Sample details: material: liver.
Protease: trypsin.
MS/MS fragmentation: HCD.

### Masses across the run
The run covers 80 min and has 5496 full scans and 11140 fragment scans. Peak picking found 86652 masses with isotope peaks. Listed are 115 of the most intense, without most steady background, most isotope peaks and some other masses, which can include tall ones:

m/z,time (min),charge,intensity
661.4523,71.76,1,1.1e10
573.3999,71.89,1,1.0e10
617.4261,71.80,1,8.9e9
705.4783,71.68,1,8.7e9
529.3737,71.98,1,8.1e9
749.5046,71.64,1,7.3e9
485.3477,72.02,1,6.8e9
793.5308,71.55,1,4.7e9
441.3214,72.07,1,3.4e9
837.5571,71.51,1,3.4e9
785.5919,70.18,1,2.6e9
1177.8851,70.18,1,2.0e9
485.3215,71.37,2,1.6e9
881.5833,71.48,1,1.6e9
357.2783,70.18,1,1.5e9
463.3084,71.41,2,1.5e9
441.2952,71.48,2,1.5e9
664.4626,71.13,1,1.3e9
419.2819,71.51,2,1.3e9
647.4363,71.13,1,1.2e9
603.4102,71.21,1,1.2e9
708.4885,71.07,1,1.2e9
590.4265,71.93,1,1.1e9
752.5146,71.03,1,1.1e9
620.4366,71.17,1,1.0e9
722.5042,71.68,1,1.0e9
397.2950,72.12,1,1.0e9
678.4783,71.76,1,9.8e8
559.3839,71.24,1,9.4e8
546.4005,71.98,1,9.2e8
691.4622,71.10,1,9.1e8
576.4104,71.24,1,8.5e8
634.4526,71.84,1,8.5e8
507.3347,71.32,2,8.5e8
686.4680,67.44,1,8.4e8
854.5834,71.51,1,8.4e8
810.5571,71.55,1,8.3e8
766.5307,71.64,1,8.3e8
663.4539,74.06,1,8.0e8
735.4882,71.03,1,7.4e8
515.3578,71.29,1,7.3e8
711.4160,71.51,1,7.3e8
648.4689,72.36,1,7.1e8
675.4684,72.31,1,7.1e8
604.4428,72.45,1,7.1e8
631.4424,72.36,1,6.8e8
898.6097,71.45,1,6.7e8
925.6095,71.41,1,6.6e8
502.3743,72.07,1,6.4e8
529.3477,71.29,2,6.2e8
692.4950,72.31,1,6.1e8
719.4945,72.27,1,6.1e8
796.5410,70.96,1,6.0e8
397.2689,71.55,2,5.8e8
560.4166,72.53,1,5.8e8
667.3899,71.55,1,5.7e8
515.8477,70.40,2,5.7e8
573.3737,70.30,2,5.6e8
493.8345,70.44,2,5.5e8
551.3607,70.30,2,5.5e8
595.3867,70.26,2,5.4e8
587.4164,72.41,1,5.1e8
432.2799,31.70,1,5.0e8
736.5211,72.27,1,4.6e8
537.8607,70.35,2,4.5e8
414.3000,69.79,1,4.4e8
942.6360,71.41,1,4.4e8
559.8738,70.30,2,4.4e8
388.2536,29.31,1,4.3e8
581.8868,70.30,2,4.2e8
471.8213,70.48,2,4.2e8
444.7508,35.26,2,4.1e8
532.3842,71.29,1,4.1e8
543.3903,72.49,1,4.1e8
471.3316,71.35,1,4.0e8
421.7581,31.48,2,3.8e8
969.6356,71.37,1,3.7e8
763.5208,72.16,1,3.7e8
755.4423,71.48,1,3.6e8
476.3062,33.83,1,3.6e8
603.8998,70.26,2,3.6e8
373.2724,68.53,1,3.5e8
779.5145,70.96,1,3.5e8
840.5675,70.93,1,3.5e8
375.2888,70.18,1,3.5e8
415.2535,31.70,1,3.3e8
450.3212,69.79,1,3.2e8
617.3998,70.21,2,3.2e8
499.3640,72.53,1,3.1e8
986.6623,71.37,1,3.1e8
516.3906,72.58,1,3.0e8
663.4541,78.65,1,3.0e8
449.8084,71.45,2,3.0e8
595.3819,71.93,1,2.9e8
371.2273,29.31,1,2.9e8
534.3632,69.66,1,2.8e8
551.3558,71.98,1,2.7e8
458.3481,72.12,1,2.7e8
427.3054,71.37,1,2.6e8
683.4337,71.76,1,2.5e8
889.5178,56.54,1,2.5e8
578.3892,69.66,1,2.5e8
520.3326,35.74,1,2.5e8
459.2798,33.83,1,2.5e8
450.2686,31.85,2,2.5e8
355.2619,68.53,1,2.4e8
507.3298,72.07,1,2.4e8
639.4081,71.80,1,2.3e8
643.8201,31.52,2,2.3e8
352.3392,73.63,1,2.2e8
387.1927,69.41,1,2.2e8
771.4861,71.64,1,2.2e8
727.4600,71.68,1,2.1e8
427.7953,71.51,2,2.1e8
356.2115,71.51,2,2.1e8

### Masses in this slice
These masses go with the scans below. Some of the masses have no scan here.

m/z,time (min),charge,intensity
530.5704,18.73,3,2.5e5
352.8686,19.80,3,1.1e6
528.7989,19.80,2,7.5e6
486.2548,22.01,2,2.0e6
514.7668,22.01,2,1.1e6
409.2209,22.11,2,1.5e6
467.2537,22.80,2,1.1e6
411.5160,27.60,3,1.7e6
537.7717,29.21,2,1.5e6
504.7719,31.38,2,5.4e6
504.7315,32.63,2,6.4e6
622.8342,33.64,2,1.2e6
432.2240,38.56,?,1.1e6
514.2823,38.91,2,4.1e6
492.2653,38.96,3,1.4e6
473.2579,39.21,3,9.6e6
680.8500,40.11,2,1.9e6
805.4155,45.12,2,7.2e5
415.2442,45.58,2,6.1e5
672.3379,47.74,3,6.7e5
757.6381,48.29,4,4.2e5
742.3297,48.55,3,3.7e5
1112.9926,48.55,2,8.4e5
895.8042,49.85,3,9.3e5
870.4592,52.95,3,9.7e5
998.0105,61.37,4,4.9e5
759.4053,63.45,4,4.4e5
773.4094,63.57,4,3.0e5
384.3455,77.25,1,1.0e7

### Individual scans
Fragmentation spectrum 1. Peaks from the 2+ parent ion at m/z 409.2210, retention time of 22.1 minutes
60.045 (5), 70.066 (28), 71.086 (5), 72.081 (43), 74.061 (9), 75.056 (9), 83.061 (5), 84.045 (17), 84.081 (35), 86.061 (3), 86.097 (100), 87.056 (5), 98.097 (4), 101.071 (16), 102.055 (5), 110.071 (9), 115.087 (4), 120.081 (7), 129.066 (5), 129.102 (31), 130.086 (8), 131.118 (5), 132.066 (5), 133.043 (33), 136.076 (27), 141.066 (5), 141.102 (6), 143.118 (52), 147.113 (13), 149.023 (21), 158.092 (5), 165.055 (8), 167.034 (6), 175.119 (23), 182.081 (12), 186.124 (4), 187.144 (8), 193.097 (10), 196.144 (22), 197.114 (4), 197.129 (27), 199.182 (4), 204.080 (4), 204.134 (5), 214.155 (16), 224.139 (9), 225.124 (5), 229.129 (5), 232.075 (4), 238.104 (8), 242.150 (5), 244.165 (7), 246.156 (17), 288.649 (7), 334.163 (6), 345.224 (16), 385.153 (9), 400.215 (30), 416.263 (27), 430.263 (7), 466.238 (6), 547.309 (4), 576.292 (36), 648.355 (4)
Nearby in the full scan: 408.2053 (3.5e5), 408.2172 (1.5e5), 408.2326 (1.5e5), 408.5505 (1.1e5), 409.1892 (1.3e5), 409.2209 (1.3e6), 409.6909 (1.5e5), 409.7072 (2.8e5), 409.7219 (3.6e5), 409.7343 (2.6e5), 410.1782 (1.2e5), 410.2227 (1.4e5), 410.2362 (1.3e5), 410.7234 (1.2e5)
Interpretation: QLC(cam)AVAR (secure)
Fragment annotation: {"imm L/I": 86.097, "imm V": 72.081, "y5": 576.292, "imm C(cam)": 133.043, "precursor-H2O++": 400.215, "y4": 416.263, "y1": 175.119, "imm Q-NH3": 84.045, "y2": 246.156, "a1": 101.071, "y3": 345.224, "a2": 214.155, "b2-H2O": 224.139, "b3-NH3": 385.153, "y5++": 288.649, "y1-NH3": 158.092, "y2-NH3": 229.129, "b2": 242.150, "b2-NH3": 225.124, "internal C(cam)A-CO": 204.080, "internal C(cam)A": 232.075}

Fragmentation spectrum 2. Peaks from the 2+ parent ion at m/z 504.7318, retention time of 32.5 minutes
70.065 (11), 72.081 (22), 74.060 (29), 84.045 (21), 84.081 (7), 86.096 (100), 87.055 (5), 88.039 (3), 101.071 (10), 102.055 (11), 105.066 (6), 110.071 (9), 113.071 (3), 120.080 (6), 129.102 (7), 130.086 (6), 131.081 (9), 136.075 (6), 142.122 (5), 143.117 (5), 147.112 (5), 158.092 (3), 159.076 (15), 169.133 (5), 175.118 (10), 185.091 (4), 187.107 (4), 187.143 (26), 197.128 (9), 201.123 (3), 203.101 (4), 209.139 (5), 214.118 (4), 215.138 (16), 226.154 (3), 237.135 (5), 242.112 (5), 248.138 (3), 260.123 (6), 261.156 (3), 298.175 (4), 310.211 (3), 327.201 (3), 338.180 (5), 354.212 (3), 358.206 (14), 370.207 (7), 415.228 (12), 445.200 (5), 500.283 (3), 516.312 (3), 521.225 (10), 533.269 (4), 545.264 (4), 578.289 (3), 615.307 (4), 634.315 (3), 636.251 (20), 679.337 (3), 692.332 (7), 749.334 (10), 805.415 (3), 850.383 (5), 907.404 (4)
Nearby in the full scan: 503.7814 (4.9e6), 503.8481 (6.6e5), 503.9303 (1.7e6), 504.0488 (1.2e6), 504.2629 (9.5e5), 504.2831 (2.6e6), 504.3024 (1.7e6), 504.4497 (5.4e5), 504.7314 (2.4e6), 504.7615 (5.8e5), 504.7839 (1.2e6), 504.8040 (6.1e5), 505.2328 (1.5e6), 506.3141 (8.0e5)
Interpretation: TGTLDC(cam)WR (secure)
Fragment annotation: {"imm L/I": 86.096, "a1": 74.060, "internal TL-CO": 187.143, "y4": 636.251, "internal TL": 215.138, "b2": 159.076, "y1": 175.118, "y3": 521.225, "y5": 749.334, "a2": 131.081, "internal TL-H2O": 197.128, "b3": 260.123, "b3-H2O": 242.112, "y7-H2O++": 445.200, "y6": 850.383, "y7": 907.404, "y1-NH3": 158.092, "imm D": 88.039}

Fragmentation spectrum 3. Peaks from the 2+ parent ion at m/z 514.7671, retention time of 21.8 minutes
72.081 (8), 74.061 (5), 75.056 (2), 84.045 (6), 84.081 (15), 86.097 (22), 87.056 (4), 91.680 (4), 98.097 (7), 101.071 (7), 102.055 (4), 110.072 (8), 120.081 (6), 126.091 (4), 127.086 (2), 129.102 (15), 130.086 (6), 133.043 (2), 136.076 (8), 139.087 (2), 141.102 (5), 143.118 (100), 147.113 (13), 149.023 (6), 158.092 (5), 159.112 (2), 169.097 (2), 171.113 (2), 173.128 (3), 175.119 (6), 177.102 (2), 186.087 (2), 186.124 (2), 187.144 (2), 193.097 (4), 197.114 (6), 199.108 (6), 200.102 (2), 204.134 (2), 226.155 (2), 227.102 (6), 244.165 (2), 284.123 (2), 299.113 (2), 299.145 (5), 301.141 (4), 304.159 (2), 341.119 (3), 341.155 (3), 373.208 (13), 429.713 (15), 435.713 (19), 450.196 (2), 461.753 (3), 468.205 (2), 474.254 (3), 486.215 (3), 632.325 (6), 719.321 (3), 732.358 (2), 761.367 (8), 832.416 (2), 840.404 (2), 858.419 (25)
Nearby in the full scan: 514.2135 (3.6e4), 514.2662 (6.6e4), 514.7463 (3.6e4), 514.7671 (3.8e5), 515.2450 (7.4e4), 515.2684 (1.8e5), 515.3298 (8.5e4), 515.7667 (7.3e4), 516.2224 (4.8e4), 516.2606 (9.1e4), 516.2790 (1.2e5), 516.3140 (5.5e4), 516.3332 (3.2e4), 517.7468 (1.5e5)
Interpretation: (cam)-LPEGTTPEK (probable)
Fragment annotation: {"a1": 143.118, "y8": 858.419, "imm L/I": 86.097, "imm K-NH3": 84.081, "y1-H2O": 129.102, "y8++": 429.713, "y3": 373.208, "y1": 147.113, "y7": 761.367, "y6": 632.325, "internal TP": 199.108, "y1-NH3": 130.086, "imm E-H2O": 84.045, "internal PE": 227.102, "imm T": 74.061, "imm E": 102.055, "y4": 474.254, "internal PEGTT": 486.215, "internal PEG": 284.123, "b1": 171.113, "y8-H2O": 840.404}

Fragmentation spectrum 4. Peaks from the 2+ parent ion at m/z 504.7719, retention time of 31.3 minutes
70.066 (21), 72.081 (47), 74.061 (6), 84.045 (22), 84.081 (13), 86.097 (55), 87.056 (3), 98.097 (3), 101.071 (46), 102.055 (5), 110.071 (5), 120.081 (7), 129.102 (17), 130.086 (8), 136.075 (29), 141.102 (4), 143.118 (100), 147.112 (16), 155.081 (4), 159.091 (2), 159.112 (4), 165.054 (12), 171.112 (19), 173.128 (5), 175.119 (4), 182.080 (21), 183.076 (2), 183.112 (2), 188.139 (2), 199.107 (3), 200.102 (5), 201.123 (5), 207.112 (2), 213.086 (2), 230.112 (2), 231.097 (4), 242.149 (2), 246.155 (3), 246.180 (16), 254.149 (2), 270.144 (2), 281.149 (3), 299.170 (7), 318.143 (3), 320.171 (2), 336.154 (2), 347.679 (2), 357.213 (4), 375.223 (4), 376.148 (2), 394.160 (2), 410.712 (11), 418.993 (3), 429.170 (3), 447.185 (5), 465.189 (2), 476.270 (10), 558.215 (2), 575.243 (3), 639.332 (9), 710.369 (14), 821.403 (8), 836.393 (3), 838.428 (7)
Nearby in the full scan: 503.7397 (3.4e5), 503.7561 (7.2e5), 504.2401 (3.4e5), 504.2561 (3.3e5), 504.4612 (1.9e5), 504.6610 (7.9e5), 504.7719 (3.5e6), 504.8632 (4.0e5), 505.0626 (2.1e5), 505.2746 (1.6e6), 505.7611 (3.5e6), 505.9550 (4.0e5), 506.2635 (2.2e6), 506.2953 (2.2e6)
Interpretation: GLQAYTEVK (secure)
Fragment annotation: {"a2": 143.118, "imm L/I": 86.097, "imm V": 72.081, "imm Q": 101.071, "imm Y": 136.075, "imm E-H2O": 84.045, "b2": 171.112, "y1-H2O": 129.102, "y1": 147.112, "y2": 246.180, "y6": 710.369, "imm K-NH3": 84.081, "y7-H2O++": 410.712, "y4": 476.270, "y5": 639.332, "y1-NH3": 130.086, "y7-NH3": 821.403, "b3": 299.170, "y7": 838.428, "imm T": 74.061, "imm E": 102.055, "internal QA": 200.102, "y3": 375.223, "internal TE": 231.097, "y3-H2O": 357.213, "internal AYT-H2O": 318.143, "internal YTE": 394.160, "y5++": 320.171, "internal AYT": 336.154, "internal YTE-H2O": 376.148, "internal LQ": 242.149, "internal TE-H2O": 213.086}

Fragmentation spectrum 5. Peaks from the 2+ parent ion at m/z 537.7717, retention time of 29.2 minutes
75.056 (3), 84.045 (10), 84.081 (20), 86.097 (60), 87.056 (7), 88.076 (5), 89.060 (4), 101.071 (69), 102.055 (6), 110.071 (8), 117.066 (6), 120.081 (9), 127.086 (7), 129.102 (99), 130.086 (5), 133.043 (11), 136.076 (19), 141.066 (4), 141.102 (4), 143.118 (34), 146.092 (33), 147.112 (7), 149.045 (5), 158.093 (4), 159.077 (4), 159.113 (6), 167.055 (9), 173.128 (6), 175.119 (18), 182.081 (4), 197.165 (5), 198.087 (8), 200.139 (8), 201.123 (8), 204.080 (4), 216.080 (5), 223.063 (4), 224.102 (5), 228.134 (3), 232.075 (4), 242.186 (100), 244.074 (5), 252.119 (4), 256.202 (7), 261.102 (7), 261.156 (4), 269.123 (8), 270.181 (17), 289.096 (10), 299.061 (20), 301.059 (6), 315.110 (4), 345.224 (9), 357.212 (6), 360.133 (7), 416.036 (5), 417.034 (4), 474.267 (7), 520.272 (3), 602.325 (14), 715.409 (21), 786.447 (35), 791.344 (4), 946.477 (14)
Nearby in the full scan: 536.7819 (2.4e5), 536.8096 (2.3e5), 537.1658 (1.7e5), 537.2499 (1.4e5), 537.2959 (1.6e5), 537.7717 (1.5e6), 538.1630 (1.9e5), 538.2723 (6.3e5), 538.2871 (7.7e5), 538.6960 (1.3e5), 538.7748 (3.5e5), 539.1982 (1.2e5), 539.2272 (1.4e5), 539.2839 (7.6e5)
Interpretation: (cam)-AC(cam)ALQEGLR (probable)
Fragment annotation: {"a1": 101.071, "imm L/I": 86.097, "y7": 786.447, "y6": 715.409, "y1": 175.119, "y5": 602.325, "y8": 946.477, "imm C(cam)": 133.043, "imm E-H2O": 84.045, "b2": 289.096, "y3": 345.224, "a2": 261.102, "y4": 474.267, "b3": 360.133, "imm E": 102.055, "y1-NH3": 158.093}

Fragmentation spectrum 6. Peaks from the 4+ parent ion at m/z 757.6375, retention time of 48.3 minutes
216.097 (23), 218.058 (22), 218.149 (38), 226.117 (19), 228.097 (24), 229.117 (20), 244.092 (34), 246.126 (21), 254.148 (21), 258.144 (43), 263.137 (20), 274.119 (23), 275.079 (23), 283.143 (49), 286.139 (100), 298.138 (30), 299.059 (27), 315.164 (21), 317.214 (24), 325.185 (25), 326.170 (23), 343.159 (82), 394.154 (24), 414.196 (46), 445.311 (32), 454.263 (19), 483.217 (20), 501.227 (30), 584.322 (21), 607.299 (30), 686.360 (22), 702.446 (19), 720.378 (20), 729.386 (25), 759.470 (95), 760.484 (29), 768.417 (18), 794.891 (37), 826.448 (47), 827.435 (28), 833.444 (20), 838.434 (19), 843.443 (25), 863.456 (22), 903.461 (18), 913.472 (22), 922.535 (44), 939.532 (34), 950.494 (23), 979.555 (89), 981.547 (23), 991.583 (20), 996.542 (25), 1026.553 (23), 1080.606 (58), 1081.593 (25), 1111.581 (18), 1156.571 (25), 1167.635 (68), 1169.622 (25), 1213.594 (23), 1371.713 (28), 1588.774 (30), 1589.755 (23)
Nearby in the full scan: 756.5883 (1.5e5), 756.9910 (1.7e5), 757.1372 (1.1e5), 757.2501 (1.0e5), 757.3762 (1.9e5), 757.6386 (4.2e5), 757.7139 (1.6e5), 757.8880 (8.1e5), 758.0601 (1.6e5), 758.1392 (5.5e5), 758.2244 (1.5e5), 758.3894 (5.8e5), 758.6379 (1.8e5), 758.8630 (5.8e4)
Interpretation: (cam)-IDGASPLDKVC(cam)LIGC(cam)GFSTGYGSAVKVAK (favoured)
Fragment annotation: {"b2": 286.139, "y8": 759.470, "y10": 979.555, "b3": 343.159, "y12": 1167.635, "y11": 1080.606, "b4": 414.196, "y9": 922.535, "a2": 258.144, "y2": 218.149, "y16++": 794.891, "internal DGA": 244.092, "y4": 445.311, "b5": 501.227, "y16": 1588.774, "b11++": 607.299, "y14": 1371.713, "y3": 317.214, "b11": 1213.594, "internal GAS": 216.097, "internal PLD": 326.170, "internal GC(cam)G": 275.079, "internal C(cam)L": 274.119, "y14++": 686.360, "internal GC(cam)": 218.058, "internal C(cam)L-CO": 246.126, "y12++": 584.322, "a3": 315.164, "b13++": 720.378, "b5-H2O": 483.217, "internal LD": 229.117, "internal PLDK": 454.263, "y7": 702.446}

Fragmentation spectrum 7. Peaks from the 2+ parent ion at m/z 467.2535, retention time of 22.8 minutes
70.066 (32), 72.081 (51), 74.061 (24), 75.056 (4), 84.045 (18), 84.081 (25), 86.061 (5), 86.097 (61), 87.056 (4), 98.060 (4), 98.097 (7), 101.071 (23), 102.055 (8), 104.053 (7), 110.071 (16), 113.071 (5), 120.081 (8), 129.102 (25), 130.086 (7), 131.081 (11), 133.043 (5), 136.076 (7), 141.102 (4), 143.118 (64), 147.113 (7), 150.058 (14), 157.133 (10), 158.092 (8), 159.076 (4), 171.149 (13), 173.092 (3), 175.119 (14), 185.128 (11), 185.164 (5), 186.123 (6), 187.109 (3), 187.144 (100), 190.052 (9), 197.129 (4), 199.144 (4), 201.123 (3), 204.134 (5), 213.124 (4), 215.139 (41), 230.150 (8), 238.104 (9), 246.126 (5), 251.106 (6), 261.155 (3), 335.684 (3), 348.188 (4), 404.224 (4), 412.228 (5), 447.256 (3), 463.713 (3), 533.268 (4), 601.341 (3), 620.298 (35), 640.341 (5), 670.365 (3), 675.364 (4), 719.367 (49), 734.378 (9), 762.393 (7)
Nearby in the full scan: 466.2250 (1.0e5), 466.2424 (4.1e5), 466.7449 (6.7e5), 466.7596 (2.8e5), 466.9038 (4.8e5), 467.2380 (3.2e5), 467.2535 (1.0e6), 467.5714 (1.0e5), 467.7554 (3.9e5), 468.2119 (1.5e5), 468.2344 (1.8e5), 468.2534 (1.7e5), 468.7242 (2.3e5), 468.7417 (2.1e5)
Interpretation: TLVSEQTR (secure)
Fragment annotation: {"a2": 187.144, "imm L/I": 86.097, "imm V": 72.081, "y6": 719.367, "b2": 215.139, "y5": 620.298, "a1": 74.061, "imm Q": 101.071, "imm E-H2O": 84.045, "y1": 175.119, "y1-NH3": 158.092, "imm E": 102.055, "y3": 404.224, "y4": 533.268, "b2-H2O": 197.129, "internal VS": 187.109}

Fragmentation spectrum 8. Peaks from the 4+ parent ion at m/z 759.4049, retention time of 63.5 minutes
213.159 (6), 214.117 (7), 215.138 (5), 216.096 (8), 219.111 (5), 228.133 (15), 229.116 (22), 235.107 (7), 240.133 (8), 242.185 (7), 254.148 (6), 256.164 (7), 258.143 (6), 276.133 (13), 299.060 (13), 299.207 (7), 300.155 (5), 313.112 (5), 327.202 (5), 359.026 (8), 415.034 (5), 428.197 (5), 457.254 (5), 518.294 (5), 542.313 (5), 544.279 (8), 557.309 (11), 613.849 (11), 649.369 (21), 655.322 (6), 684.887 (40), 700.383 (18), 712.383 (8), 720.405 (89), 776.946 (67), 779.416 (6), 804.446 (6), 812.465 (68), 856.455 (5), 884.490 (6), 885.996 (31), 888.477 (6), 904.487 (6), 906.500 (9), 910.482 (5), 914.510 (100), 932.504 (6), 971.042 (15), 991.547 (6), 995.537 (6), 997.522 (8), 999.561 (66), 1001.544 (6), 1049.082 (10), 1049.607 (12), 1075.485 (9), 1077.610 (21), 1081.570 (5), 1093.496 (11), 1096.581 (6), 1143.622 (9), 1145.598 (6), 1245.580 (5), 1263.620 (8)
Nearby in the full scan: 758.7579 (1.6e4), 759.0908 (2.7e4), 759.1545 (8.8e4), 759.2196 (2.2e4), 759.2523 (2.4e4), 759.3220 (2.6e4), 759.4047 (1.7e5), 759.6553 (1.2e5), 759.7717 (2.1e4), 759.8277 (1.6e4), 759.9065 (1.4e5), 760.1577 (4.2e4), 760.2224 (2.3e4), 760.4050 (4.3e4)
Interpretation: LDAGSFGTMGVGLGFAIAAALVAKDRSPGQR picked at isotope +1 (secure)
Fragment annotation: {"y18++": 914.510, "y14++": 720.405, "y16++": 812.465, "y15++": 776.946, "y20++": 999.561, "y13++": 684.887, "y17++": 885.996, "b2": 229.116, "y12++": 649.369, "y22++": 1077.610, "y6": 700.383, "y19++": 971.042, "internal GLG": 228.133, "internal GFA": 276.133, "b12": 1093.496, "y11++": 613.849, "y10++": 557.309, "b12-H2O": 1075.485, "y5": 544.279, "internal AGS": 216.096, "y9-NH3": 997.522, "internal GVG": 214.117, "internal VAK": 299.207, "internal SF": 235.107, "internal AIA": 256.164, "internal LV": 213.159, "y10-NH3": 1096.581, "internal GVGL": 327.202, "b14-H2O": 1245.580, "y15+++": 518.294, "y4": 457.254, "b3": 300.155, "internal FA": 219.111}

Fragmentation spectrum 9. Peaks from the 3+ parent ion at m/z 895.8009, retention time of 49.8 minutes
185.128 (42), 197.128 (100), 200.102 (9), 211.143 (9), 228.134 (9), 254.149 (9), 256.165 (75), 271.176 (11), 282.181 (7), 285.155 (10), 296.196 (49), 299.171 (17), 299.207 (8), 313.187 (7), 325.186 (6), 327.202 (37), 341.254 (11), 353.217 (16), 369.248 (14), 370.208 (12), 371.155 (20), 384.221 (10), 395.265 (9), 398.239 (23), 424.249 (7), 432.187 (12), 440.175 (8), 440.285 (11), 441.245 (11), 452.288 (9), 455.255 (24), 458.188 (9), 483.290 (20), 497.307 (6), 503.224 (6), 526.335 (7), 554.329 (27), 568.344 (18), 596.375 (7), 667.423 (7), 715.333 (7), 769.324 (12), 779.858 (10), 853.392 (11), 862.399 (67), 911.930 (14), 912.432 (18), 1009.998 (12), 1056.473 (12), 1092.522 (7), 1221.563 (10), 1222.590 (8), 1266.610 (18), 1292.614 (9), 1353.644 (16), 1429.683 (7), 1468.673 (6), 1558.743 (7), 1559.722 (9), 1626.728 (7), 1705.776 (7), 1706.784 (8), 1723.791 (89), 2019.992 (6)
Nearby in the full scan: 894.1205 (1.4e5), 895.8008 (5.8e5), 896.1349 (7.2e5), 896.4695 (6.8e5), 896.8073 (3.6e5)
Interpretation: AIAIAAGVPVVPGTDSPISSLHEAHEF (secure)
Fragment annotation: {"internal VP": 197.128, "y16": 1723.791, "b3": 256.165, "y16++": 862.399, "internal VPV": 296.196, "b2": 185.128, "internal AIAA": 327.202, "internal PGTD": 371.155, "y11": 1266.610, "y17++ M+1": 912.432, "b7": 568.344, "internal AAGV": 299.171, "y12": 1353.644, "internal GVPV": 353.217, "y17++": 911.930, "b4": 369.248, "y6": 769.324, "y19++": 1009.998, "y3": 432.187, "y9": 1056.473, "y16-H2O++": 853.392, "a4": 341.254, "b5": 440.285, "internal PI": 211.143, "internal AGV": 228.134, "internal PGTDS": 458.188, "internal GVP": 254.149, "internal VPVV": 395.265, "internal AAG": 200.102, "y16-H2O M+1": 1706.784, "y16-H2O": 1705.776, "y15": 1626.728, "internal IAAG": 313.187, "y4": 503.224, "internal AGVP": 325.186, "y13": 1468.673}

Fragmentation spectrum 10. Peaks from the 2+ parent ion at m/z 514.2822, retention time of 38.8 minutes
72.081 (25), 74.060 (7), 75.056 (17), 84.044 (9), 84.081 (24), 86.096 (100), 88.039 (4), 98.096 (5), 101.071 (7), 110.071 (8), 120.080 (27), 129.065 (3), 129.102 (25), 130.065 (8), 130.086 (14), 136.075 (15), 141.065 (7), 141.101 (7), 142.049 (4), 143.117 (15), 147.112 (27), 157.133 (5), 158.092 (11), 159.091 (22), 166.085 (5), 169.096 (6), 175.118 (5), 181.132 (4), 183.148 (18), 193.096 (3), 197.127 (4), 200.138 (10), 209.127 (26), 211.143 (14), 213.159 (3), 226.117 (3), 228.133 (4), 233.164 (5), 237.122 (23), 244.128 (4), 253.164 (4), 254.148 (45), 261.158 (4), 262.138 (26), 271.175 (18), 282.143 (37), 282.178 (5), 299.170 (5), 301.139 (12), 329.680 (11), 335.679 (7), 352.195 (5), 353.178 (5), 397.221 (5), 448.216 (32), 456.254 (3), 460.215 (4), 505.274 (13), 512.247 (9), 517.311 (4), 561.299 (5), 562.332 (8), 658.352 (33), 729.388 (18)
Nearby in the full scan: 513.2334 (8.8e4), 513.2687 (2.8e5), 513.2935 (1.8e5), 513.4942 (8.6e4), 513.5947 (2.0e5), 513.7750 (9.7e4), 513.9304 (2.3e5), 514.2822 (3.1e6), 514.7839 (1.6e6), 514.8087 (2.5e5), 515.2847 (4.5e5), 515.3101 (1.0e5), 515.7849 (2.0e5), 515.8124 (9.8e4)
Interpretation: none found

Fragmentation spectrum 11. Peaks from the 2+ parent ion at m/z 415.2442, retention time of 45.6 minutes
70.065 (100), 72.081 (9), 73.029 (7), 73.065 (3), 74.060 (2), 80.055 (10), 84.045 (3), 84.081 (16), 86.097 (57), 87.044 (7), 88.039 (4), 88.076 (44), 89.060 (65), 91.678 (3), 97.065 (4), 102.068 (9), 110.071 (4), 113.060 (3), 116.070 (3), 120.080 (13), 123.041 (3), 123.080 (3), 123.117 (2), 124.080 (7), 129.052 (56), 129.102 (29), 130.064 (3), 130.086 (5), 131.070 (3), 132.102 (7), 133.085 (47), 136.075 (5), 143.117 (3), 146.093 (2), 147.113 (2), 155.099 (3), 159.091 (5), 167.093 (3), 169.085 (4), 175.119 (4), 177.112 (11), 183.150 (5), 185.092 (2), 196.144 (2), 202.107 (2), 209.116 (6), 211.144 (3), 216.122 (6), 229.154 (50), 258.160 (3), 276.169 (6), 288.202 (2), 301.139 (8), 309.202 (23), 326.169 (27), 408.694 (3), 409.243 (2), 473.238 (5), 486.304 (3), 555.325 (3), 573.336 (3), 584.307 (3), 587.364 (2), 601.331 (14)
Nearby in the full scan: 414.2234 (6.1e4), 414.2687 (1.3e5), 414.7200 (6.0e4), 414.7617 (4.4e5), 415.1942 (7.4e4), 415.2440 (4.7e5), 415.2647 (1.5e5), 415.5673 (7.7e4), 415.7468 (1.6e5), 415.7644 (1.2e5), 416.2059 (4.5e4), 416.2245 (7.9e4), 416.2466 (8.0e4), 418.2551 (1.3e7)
Interpretation: KFPLDPL (probable)
Fragment annotation: {"imm P": 70.065, "imm L/I": 86.097, "y2": 229.154, "y3-H2O": 326.169, "imm K-NH3": 84.081, "b5": 601.331, "imm F": 120.080, "y1": 132.102, "b2": 276.169, "internal FPLD": 473.238, "imm D": 88.039, "b4": 486.304, "y2-H2O": 211.144, "b2-H2O": 258.160, "b5-NH3": 584.307, "a5": 573.336}

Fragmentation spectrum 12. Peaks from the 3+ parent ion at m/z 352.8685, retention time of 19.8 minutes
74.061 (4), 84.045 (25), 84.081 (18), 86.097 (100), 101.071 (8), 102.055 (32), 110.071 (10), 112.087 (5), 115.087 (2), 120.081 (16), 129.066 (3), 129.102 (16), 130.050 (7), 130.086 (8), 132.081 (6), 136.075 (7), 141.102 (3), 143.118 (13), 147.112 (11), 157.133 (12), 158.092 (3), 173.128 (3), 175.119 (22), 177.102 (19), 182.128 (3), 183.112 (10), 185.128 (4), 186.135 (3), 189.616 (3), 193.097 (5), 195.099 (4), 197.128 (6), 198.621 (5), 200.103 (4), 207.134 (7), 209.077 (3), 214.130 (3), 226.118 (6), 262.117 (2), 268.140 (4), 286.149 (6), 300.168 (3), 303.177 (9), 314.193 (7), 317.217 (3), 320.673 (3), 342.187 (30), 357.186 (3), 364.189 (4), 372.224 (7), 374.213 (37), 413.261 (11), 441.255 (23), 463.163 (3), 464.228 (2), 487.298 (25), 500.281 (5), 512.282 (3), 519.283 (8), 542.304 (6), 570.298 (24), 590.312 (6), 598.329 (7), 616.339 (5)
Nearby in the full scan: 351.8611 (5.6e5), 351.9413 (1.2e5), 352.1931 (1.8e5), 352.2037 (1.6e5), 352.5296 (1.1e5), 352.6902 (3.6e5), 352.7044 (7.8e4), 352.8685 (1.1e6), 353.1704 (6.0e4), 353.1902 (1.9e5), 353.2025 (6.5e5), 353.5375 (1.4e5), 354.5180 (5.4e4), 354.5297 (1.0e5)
Interpretation: (cam)-RQVEIAQR (probable)
Fragment annotation: {"imm L/I": 86.097, "y3": 374.213, "imm E": 102.055, "b2": 342.187, "imm E-H2O": 84.045, "y4": 487.298, "b4": 570.298, "b3": 441.255, "y1": 175.119, "internal IA-CO": 157.133, "a3": 413.261, "y2": 303.177, "imm Q": 101.071, "a2": 314.193, "y5-H2O": 598.329, "a4": 542.304, "y2-NH3": 286.149, "imm R-NH3": 112.087, "y5": 616.339, "internal IA": 185.128, "internal AQ": 200.103, "b1": 214.130, "y3-NH3": 357.186, "a1": 186.135, "y1-NH3": 158.092}

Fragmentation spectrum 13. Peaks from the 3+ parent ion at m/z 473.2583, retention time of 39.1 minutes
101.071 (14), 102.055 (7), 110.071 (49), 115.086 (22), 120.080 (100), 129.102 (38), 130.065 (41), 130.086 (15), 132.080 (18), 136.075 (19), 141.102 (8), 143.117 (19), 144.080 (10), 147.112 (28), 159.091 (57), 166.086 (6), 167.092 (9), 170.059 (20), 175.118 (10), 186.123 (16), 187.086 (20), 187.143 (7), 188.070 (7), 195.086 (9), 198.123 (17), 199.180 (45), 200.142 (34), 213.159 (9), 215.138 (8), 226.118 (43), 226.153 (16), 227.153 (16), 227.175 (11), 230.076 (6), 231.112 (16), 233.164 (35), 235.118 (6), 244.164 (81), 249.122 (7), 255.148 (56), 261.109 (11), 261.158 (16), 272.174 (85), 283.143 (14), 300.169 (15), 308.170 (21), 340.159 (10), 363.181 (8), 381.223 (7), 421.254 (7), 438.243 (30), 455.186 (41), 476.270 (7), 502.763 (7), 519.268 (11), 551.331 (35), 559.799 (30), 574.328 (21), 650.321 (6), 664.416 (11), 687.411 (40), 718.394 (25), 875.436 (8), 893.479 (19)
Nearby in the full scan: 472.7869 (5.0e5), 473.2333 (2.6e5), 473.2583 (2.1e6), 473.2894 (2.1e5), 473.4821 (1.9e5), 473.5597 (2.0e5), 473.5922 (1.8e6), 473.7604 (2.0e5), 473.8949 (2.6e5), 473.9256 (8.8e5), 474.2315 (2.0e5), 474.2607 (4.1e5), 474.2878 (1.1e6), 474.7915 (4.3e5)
Interpretation: WLPQNDLLGHPK (uncertain); WIPQNDLLGHPK (uncertain)
Fragment annotation (best match): {"a2": 272.174, "y2": 244.164, "imm W": 159.091, "imm H": 110.071, "internal PQND": 455.186, "y1-H2O": 129.102, "y5": 551.331, "y4": 438.243, "y10++": 559.799, "y1": 147.112, "internal LGH": 308.170, "y8": 893.479, "y2-H2O": 226.153, "b2": 300.169, "y1-NH3": 130.086, "imm Q": 101.071, "y6": 664.416, "internal PQN": 340.159, "internal LLGH": 421.254, "y3": 381.223, "y9-NH3++": 502.763}

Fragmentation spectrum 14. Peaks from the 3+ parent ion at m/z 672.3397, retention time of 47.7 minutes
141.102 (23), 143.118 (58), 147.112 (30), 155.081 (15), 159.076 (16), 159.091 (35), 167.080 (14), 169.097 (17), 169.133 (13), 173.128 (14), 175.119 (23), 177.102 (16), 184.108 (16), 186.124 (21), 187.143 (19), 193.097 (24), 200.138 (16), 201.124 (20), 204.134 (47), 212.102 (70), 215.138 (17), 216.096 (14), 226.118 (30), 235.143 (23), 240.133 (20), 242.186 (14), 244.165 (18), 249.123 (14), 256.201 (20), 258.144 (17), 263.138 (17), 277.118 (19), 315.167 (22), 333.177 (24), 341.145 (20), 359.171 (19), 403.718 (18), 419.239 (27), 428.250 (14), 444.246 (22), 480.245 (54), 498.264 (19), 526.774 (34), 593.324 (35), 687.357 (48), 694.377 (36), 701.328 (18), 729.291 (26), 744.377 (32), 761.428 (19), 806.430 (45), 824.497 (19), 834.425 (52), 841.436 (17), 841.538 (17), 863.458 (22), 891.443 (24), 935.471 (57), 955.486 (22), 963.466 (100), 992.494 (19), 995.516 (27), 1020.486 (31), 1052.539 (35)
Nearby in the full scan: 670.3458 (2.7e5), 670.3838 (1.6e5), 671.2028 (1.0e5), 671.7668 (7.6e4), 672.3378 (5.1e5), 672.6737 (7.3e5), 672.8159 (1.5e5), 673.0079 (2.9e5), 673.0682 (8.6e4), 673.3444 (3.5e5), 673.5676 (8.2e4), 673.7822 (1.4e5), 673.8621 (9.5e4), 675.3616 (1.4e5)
Interpretation: YVRPGGGFEPNFTLFE(cam)K (uncertain); YVRPGGGFEPNFTLFEK(cam) (outside chance)
Fragment annotation (best match): {"b9": 963.466, "internal PGG": 212.102, "a9": 935.471, "y3": 480.245, "b8": 834.425, "b7": 687.357, "a8": 806.430, "y5": 694.377, "y8": 1052.539, "y4": 593.324, "y8++": 526.774, "y1": 147.112, "b3": 419.239, "y2": 333.177, "a2": 235.143, "y7": 955.486, "y2-H2O": 315.167, "internal EPN": 341.145, "internal PNF": 359.171, "b2": 263.138, "y6": 841.436}

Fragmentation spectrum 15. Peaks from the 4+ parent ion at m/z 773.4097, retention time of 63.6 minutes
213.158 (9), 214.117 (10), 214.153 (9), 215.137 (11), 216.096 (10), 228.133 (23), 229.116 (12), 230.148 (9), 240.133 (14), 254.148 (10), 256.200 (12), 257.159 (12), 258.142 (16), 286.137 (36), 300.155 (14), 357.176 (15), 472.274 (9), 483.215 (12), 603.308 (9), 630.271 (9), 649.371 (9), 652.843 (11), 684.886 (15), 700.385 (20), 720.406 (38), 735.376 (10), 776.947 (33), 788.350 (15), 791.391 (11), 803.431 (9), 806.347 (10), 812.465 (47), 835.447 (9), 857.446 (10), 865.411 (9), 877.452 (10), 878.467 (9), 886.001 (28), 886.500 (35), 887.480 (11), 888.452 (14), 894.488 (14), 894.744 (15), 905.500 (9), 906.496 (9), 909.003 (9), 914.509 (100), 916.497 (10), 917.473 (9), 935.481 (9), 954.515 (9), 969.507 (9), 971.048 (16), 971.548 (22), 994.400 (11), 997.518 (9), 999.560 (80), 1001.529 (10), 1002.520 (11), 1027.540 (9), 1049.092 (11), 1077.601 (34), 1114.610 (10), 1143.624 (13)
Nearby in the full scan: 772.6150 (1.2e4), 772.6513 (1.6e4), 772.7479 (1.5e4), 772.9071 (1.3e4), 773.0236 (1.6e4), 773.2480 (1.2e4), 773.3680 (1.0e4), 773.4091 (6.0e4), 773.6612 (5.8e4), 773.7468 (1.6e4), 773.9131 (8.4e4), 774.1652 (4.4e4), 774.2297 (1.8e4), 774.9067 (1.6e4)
Interpretation: (cam)-LDAGSFGTMGVGLGFAIAAALVAKDRSPGQR (outside chance)
Fragment annotation: {"y18++": 914.509, "y20++": 999.560, "y16++": 812.465, "y14++": 720.406, "b2": 286.137, "y17++ M+1": 886.500, "y22++": 1077.601, "y15++": 776.947, "y17++": 886.001, "internal GLG": 228.133, "y19++ M+1": 971.548, "y6": 700.385, "a2": 258.142, "y19++": 971.048, "b8-H2O": 788.350, "y13++": 684.886, "b3": 357.176, "b5-H2O": 483.215, "y21++": 1049.092, "internal GVG": 214.117, "internal AGS": 216.096, "y12++": 649.371, "y9-NH3": 997.518, "y18-H2O++": 905.500, "internal LV": 213.158}

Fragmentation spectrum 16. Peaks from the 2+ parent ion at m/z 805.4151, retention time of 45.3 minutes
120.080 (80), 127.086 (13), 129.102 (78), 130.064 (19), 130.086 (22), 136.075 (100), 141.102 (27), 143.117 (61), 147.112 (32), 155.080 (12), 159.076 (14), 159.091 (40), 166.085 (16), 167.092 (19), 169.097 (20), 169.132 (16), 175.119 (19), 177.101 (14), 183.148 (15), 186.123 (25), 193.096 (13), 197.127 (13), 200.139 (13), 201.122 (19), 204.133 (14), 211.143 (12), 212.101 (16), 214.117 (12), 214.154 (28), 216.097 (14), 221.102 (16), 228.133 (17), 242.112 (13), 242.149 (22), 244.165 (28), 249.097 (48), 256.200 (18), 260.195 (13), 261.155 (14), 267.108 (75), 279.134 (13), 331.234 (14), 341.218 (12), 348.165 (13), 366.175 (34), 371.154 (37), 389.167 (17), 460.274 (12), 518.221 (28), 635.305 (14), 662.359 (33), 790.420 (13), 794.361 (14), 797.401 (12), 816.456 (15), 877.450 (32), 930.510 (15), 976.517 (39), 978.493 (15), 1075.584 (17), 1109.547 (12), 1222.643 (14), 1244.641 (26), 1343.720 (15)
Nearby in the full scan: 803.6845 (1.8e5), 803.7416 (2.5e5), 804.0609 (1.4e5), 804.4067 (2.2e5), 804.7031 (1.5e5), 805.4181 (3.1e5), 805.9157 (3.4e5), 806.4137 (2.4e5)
Interpretation: EHVEEAVWAVEALK (secure)
Fragment annotation: {"y1-H2O": 129.102, "b2": 267.108, "b2-H2O": 249.097, "imm W": 159.091, "b3": 366.175, "y1": 147.112, "y11": 1244.641, "y1-NH3": 130.086, "y12": 1343.720, "y7": 816.456, "y3": 331.234, "b7": 794.361, "y2": 260.195, "b3-H2O": 348.165, "y4": 460.274}

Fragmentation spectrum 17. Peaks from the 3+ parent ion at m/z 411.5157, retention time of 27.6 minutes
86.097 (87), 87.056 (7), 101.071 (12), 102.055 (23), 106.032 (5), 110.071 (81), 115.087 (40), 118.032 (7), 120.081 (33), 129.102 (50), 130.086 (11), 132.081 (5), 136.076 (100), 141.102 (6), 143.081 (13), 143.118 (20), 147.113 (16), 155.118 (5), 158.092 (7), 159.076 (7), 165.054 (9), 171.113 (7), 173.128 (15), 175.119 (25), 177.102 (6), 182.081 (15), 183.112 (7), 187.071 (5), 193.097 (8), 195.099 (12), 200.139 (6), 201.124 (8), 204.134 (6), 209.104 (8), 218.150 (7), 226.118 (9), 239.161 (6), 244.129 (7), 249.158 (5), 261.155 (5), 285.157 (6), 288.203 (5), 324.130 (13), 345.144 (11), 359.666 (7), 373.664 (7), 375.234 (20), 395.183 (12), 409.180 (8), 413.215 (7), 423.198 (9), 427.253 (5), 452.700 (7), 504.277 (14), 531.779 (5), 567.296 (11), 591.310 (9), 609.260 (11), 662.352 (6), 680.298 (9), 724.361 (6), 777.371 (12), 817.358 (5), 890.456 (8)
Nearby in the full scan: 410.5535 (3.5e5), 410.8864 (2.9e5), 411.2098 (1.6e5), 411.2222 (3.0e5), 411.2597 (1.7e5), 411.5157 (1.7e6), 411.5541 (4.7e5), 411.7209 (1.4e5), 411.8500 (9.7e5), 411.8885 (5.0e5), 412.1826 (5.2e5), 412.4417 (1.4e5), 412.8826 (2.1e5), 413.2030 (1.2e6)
Interpretation: AADAHVDAHYY (favoured)
Fragment annotation: {"imm Y": 136.076, "imm H": 110.071, "a2": 115.087, "y1": 182.081, "b2": 143.081, "internal DAH": 324.130, "y2": 345.144, "internal DAHV": 423.198, "b7": 680.298, "y7++": 452.700}

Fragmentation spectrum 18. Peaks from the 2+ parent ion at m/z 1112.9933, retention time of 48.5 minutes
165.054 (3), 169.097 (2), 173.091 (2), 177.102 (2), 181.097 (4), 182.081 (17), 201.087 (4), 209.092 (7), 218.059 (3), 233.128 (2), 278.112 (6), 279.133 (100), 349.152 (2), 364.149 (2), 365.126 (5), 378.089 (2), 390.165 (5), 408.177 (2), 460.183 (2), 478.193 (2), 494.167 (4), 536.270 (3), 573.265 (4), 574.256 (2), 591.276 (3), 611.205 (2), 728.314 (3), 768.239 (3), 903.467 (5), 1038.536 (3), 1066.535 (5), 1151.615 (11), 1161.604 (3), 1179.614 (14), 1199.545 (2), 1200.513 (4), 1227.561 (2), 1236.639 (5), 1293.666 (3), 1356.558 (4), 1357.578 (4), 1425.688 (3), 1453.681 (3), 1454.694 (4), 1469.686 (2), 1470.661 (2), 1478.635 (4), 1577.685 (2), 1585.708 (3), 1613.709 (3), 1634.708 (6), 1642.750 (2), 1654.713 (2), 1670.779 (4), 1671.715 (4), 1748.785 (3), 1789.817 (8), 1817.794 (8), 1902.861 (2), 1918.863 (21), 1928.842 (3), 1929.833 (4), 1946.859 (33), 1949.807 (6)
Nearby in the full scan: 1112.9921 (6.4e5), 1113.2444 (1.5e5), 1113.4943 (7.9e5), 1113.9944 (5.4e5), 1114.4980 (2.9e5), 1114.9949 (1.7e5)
Interpretation: EAYNLGVRYIGGC(cam)C(cam)GFEPY (secure)
Fragment annotation: {"y2": 279.133, "b17": 1946.859, "a17": 1918.863, "y1": 182.081, "b10": 1179.614, "a10": 1151.615, "a16": 1789.817, "b16": 1817.794, "y14": 1634.708, "internal YN": 278.112, "b8": 903.467, "b11": 1236.639, "b9": 1066.535, "y3-H2O": 390.165, "internal C(cam)GF": 365.126, "b13 M+1": 1454.694, "internal C(cam)GFE": 494.167, "b17-NH3": 1929.833, "b5-H2O": 573.265, "b2": 201.087, "b13": 1453.681, "b5": 591.276, "b10-H2O": 1161.604, "a9": 1038.536, "b12": 1293.666, "b17-H2O": 1928.842, "a13": 1425.688, "b14": 1613.709, "internal GC(cam)": 218.059, "b4-H2O": 460.183, "b3": 364.149, "b5-NH3": 574.256, "internal GC(cam)C(cam)": 378.089, "internal AYN": 349.152, "y3": 408.177, "a2": 173.091, "y13": 1577.685, "b4": 478.193}

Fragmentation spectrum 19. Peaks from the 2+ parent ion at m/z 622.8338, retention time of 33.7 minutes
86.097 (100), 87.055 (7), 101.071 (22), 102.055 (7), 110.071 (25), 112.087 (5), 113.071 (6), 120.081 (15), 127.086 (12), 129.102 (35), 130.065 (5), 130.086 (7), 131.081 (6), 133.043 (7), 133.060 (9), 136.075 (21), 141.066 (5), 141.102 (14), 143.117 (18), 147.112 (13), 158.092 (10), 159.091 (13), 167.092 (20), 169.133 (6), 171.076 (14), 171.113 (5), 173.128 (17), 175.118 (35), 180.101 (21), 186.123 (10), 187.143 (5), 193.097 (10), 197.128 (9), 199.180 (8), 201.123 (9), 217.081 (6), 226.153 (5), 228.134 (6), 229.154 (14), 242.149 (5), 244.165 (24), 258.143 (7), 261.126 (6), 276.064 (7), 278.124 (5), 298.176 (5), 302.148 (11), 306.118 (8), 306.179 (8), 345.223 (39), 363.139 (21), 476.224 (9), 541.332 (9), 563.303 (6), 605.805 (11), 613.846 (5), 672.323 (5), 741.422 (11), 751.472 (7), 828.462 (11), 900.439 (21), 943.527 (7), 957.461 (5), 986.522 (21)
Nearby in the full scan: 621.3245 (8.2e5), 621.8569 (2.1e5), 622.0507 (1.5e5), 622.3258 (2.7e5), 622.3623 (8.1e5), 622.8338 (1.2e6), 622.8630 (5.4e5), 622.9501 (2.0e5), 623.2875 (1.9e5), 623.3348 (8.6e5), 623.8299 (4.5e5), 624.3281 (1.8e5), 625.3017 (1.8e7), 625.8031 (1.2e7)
Interpretation: (cam)-RLESELDGLR (outside chance); RLE(cam)SELDGLR (outside chance); RLESE(cam)LDGLR (outside chance)
Fragment annotation (best match): {"imm L/I": 86.097, "y3": 345.223, "y1": 175.118, "b7": 900.439, "y1-NH3": 158.092, "imm E": 102.055, "b8": 957.461, "imm R-NH3": 112.087, "b5": 672.323}

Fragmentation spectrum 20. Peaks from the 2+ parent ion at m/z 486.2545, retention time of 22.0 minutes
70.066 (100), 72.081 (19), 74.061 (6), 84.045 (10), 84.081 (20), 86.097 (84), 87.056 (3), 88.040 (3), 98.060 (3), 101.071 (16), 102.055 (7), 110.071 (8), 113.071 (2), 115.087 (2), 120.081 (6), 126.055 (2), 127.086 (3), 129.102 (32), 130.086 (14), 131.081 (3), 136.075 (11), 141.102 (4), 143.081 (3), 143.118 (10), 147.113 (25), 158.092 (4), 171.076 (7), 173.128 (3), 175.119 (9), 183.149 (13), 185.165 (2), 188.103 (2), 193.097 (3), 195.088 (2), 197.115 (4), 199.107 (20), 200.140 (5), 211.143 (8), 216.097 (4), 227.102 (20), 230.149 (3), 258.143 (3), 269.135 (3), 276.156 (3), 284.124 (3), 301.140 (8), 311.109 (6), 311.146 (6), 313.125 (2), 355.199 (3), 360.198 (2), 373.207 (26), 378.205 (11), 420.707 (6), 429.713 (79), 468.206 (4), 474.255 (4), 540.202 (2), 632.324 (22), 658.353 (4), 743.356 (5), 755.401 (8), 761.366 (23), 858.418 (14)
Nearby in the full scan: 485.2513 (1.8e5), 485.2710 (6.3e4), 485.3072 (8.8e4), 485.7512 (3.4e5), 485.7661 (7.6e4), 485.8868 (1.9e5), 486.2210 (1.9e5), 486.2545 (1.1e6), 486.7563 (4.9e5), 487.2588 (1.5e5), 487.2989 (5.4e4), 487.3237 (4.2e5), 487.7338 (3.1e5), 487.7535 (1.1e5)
Against scan 3, the neutral mass is about 57.03 Da lighter. Recurring here: that scan's y1, y3, y4, y6, y7, y8 and y8++.
Interpretation: LPEGTTPEK (secure)
Fragment annotation: {"imm P": 70.066, "imm L/I": 86.097, "y8++": 429.713, "y1-H2O": 129.102, "y3": 373.207, "y1": 147.113, "y7": 761.366, "y6": 632.324, "internal TP": 199.107, "internal PE": 227.102, "imm K-NH3": 84.081, "y1-NH3": 130.086, "y8": 858.418, "a2": 183.149, "imm E-H2O": 84.045, "b2": 211.143, "imm E": 102.055, "y8-H2O++": 420.707, "imm T": 74.061, "y7-H2O": 743.356, "y4": 474.255, "y2-H2O": 258.143, "internal PEG": 284.124, "y3-H2O": 355.199, "y2": 276.156}

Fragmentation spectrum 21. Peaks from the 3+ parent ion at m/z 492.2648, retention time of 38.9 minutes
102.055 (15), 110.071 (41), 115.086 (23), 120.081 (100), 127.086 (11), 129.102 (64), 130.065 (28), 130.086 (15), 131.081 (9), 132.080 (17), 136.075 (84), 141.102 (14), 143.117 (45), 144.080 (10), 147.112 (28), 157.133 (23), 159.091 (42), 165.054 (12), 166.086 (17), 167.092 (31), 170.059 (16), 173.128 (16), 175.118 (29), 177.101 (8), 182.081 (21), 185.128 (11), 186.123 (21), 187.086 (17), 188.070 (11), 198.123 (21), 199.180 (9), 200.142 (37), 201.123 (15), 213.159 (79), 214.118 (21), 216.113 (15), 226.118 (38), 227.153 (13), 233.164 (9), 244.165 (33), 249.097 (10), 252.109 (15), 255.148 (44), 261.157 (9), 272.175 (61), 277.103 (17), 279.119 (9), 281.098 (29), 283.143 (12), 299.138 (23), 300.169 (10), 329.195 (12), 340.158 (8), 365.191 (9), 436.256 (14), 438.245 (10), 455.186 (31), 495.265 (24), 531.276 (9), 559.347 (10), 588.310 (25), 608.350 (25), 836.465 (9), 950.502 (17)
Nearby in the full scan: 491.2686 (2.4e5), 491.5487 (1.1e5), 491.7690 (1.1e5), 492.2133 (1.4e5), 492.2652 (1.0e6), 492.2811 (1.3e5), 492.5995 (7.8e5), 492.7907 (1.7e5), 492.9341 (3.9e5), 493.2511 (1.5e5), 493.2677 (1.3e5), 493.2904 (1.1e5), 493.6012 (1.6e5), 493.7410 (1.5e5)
Interpretation: WLPQNDLLGH(cam)PK (favoured); WIPQNDLLGH(cam)PK (outside chance)
Fragment annotation (best match): {"y1-H2O": 129.102, "a2": 272.175, "imm W": 159.091, "imm H": 110.071, "y2": 244.165, "internal PQND": 455.186, "y1": 147.112, "y5": 608.350, "y10++": 588.310, "y4": 495.265, "y8": 950.502, "y1-NH3": 130.086, "y3": 438.245, "b2": 300.169, "internal LGH(cam)": 365.191, "y7": 836.465, "y9-NH3++": 531.276, "internal PQN": 340.158}

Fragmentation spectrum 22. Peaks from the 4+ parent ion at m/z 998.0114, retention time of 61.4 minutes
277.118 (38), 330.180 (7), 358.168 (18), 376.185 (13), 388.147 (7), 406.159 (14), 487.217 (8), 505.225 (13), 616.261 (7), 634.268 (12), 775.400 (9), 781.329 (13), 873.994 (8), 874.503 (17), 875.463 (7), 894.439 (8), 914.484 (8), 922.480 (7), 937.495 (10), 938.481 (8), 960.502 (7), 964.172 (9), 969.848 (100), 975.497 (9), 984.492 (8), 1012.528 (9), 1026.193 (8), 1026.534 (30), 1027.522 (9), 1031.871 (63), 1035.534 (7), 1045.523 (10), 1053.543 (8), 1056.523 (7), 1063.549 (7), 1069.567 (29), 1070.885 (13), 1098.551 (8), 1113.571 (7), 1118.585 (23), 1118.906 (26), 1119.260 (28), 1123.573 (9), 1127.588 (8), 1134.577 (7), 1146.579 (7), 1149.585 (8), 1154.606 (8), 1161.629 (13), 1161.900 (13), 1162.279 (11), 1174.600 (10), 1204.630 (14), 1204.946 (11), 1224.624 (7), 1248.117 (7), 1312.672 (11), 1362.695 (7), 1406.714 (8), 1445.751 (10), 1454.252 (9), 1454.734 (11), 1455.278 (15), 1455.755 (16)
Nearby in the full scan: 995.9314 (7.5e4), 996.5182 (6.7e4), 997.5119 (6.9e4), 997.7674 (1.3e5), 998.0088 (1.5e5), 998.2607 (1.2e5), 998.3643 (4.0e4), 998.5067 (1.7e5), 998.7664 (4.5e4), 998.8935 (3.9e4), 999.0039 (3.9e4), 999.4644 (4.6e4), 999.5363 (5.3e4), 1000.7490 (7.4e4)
Interpretation: EFVEEFIWPAVQSSALYEDRYLLGTSLARPC(cam)IAR picked at isotope +2 (probable)
Fragment annotation: {"y26+++": 969.848, "y27+++": 1031.871, "b2": 277.118, "y9-NH3": 1026.534, "y28+++": 1069.567, "y29+++": 1118.585, "y15++ M+1": 874.503, "y31+++": 1204.630, "internal EEF": 406.159, "b3": 376.185, "b6": 781.329, "b4": 505.225, "b5": 634.268, "y26-NH3++": 1445.751, "y25+++": 937.495, "y26++": 1454.252, "b4-H2O": 487.217, "y15++": 873.994, "b7": 894.439, "y10-NH3": 1127.588, "b5-H2O": 616.261, "internal EEF-H2O": 388.147, "y22-NH3++": 1248.117}

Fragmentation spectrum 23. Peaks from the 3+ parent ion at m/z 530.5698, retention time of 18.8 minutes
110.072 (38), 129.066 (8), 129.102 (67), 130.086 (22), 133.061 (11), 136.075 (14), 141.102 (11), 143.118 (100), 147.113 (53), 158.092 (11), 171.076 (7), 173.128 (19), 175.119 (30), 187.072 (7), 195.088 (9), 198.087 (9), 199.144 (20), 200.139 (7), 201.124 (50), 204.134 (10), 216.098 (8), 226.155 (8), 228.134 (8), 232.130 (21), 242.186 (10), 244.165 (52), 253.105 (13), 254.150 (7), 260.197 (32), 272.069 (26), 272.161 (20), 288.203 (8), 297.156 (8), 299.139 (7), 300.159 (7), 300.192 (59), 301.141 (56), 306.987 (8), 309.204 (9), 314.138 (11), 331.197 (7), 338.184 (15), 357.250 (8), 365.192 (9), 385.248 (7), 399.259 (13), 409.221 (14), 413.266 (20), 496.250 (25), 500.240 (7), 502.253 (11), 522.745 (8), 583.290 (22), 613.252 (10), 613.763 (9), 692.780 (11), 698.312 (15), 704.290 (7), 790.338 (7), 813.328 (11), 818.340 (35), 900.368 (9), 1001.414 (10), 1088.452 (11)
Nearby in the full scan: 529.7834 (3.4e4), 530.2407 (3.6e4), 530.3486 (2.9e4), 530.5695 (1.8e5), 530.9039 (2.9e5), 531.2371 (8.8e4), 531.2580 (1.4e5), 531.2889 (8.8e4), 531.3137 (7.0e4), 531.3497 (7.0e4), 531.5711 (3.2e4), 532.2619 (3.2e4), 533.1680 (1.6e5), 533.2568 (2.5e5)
Interpretation: (cam)-IGHHSTSDDSSAYR (uncertain); IGH(cam)HSTSDDSSAYR (outside chance)
Fragment annotation (best match): {"a1": 143.118, "imm H": 110.072, "y1": 175.119, "y4": 496.250, "y5": 583.290, "y6": 698.312, "y2": 338.184, "imm Y": 136.075, "y3": 409.221, "y10": 1088.452, "b4": 502.253, "y1-NH3": 158.092, "y7": 813.328, "y9": 1001.414, "y11++": 613.252, "y8": 900.368, "b3": 365.192, "b2": 228.134, "a2": 200.139}

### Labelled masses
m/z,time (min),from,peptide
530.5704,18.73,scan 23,(cam)-IGHHSTSDDSSAYR (uncertain)
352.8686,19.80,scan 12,(cam)-RQVEIAQR
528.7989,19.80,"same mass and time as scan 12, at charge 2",(cam)-RQVEIAQR
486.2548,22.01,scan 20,LPEGTTPEK
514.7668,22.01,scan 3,(cam)-LPEGTTPEK
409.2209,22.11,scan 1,QLC(cam)AVAR
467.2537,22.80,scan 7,TLVSEQTR
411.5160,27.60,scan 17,AADAHVDAHYY (uncertain)
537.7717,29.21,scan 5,(cam)-AC(cam)ALQEGLR
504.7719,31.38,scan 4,GLQAYTEVK
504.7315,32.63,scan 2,TGTLDC(cam)WR
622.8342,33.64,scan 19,(cam)-RLESELDGLR (only a guess)
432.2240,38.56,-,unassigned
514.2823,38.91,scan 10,unassigned
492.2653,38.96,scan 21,WLPQNDLLGH(cam)PK (I or L uncertain)
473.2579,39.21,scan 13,WLPQNDLLGHPK (I or L uncertain)
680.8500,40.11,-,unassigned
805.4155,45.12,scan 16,EHVEEAVWAVEALK
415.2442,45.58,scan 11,KFPLDPL
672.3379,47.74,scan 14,YVRPGGGFEPNFTLFE(cam)K (only a guess)
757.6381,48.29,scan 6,(cam)-IDGASPLDKVC(cam)LIGC(cam)GFSTGYGSAVKVAK (uncertain)
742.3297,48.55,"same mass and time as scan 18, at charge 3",EAYNLGVRYIGGC(cam)C(cam)GFEPY
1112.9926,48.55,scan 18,EAYNLGVRYIGGC(cam)C(cam)GFEPY
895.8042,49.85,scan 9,AIAIAAGVPVVPGTDSPISSLHEAHEF
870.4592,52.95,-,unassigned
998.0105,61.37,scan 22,EFVEEFIWPAVQSSALYEDRYLLGTSLARPC(cam)IAR picked at isotope +2
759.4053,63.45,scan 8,LDAGSFGTMGVGLGFAIAAALVAKDRSPGQR picked at isotope +1
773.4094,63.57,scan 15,(cam)-LDAGSFGTMGVGLGFAIAAALVAKDRSPGQR (only a guess)
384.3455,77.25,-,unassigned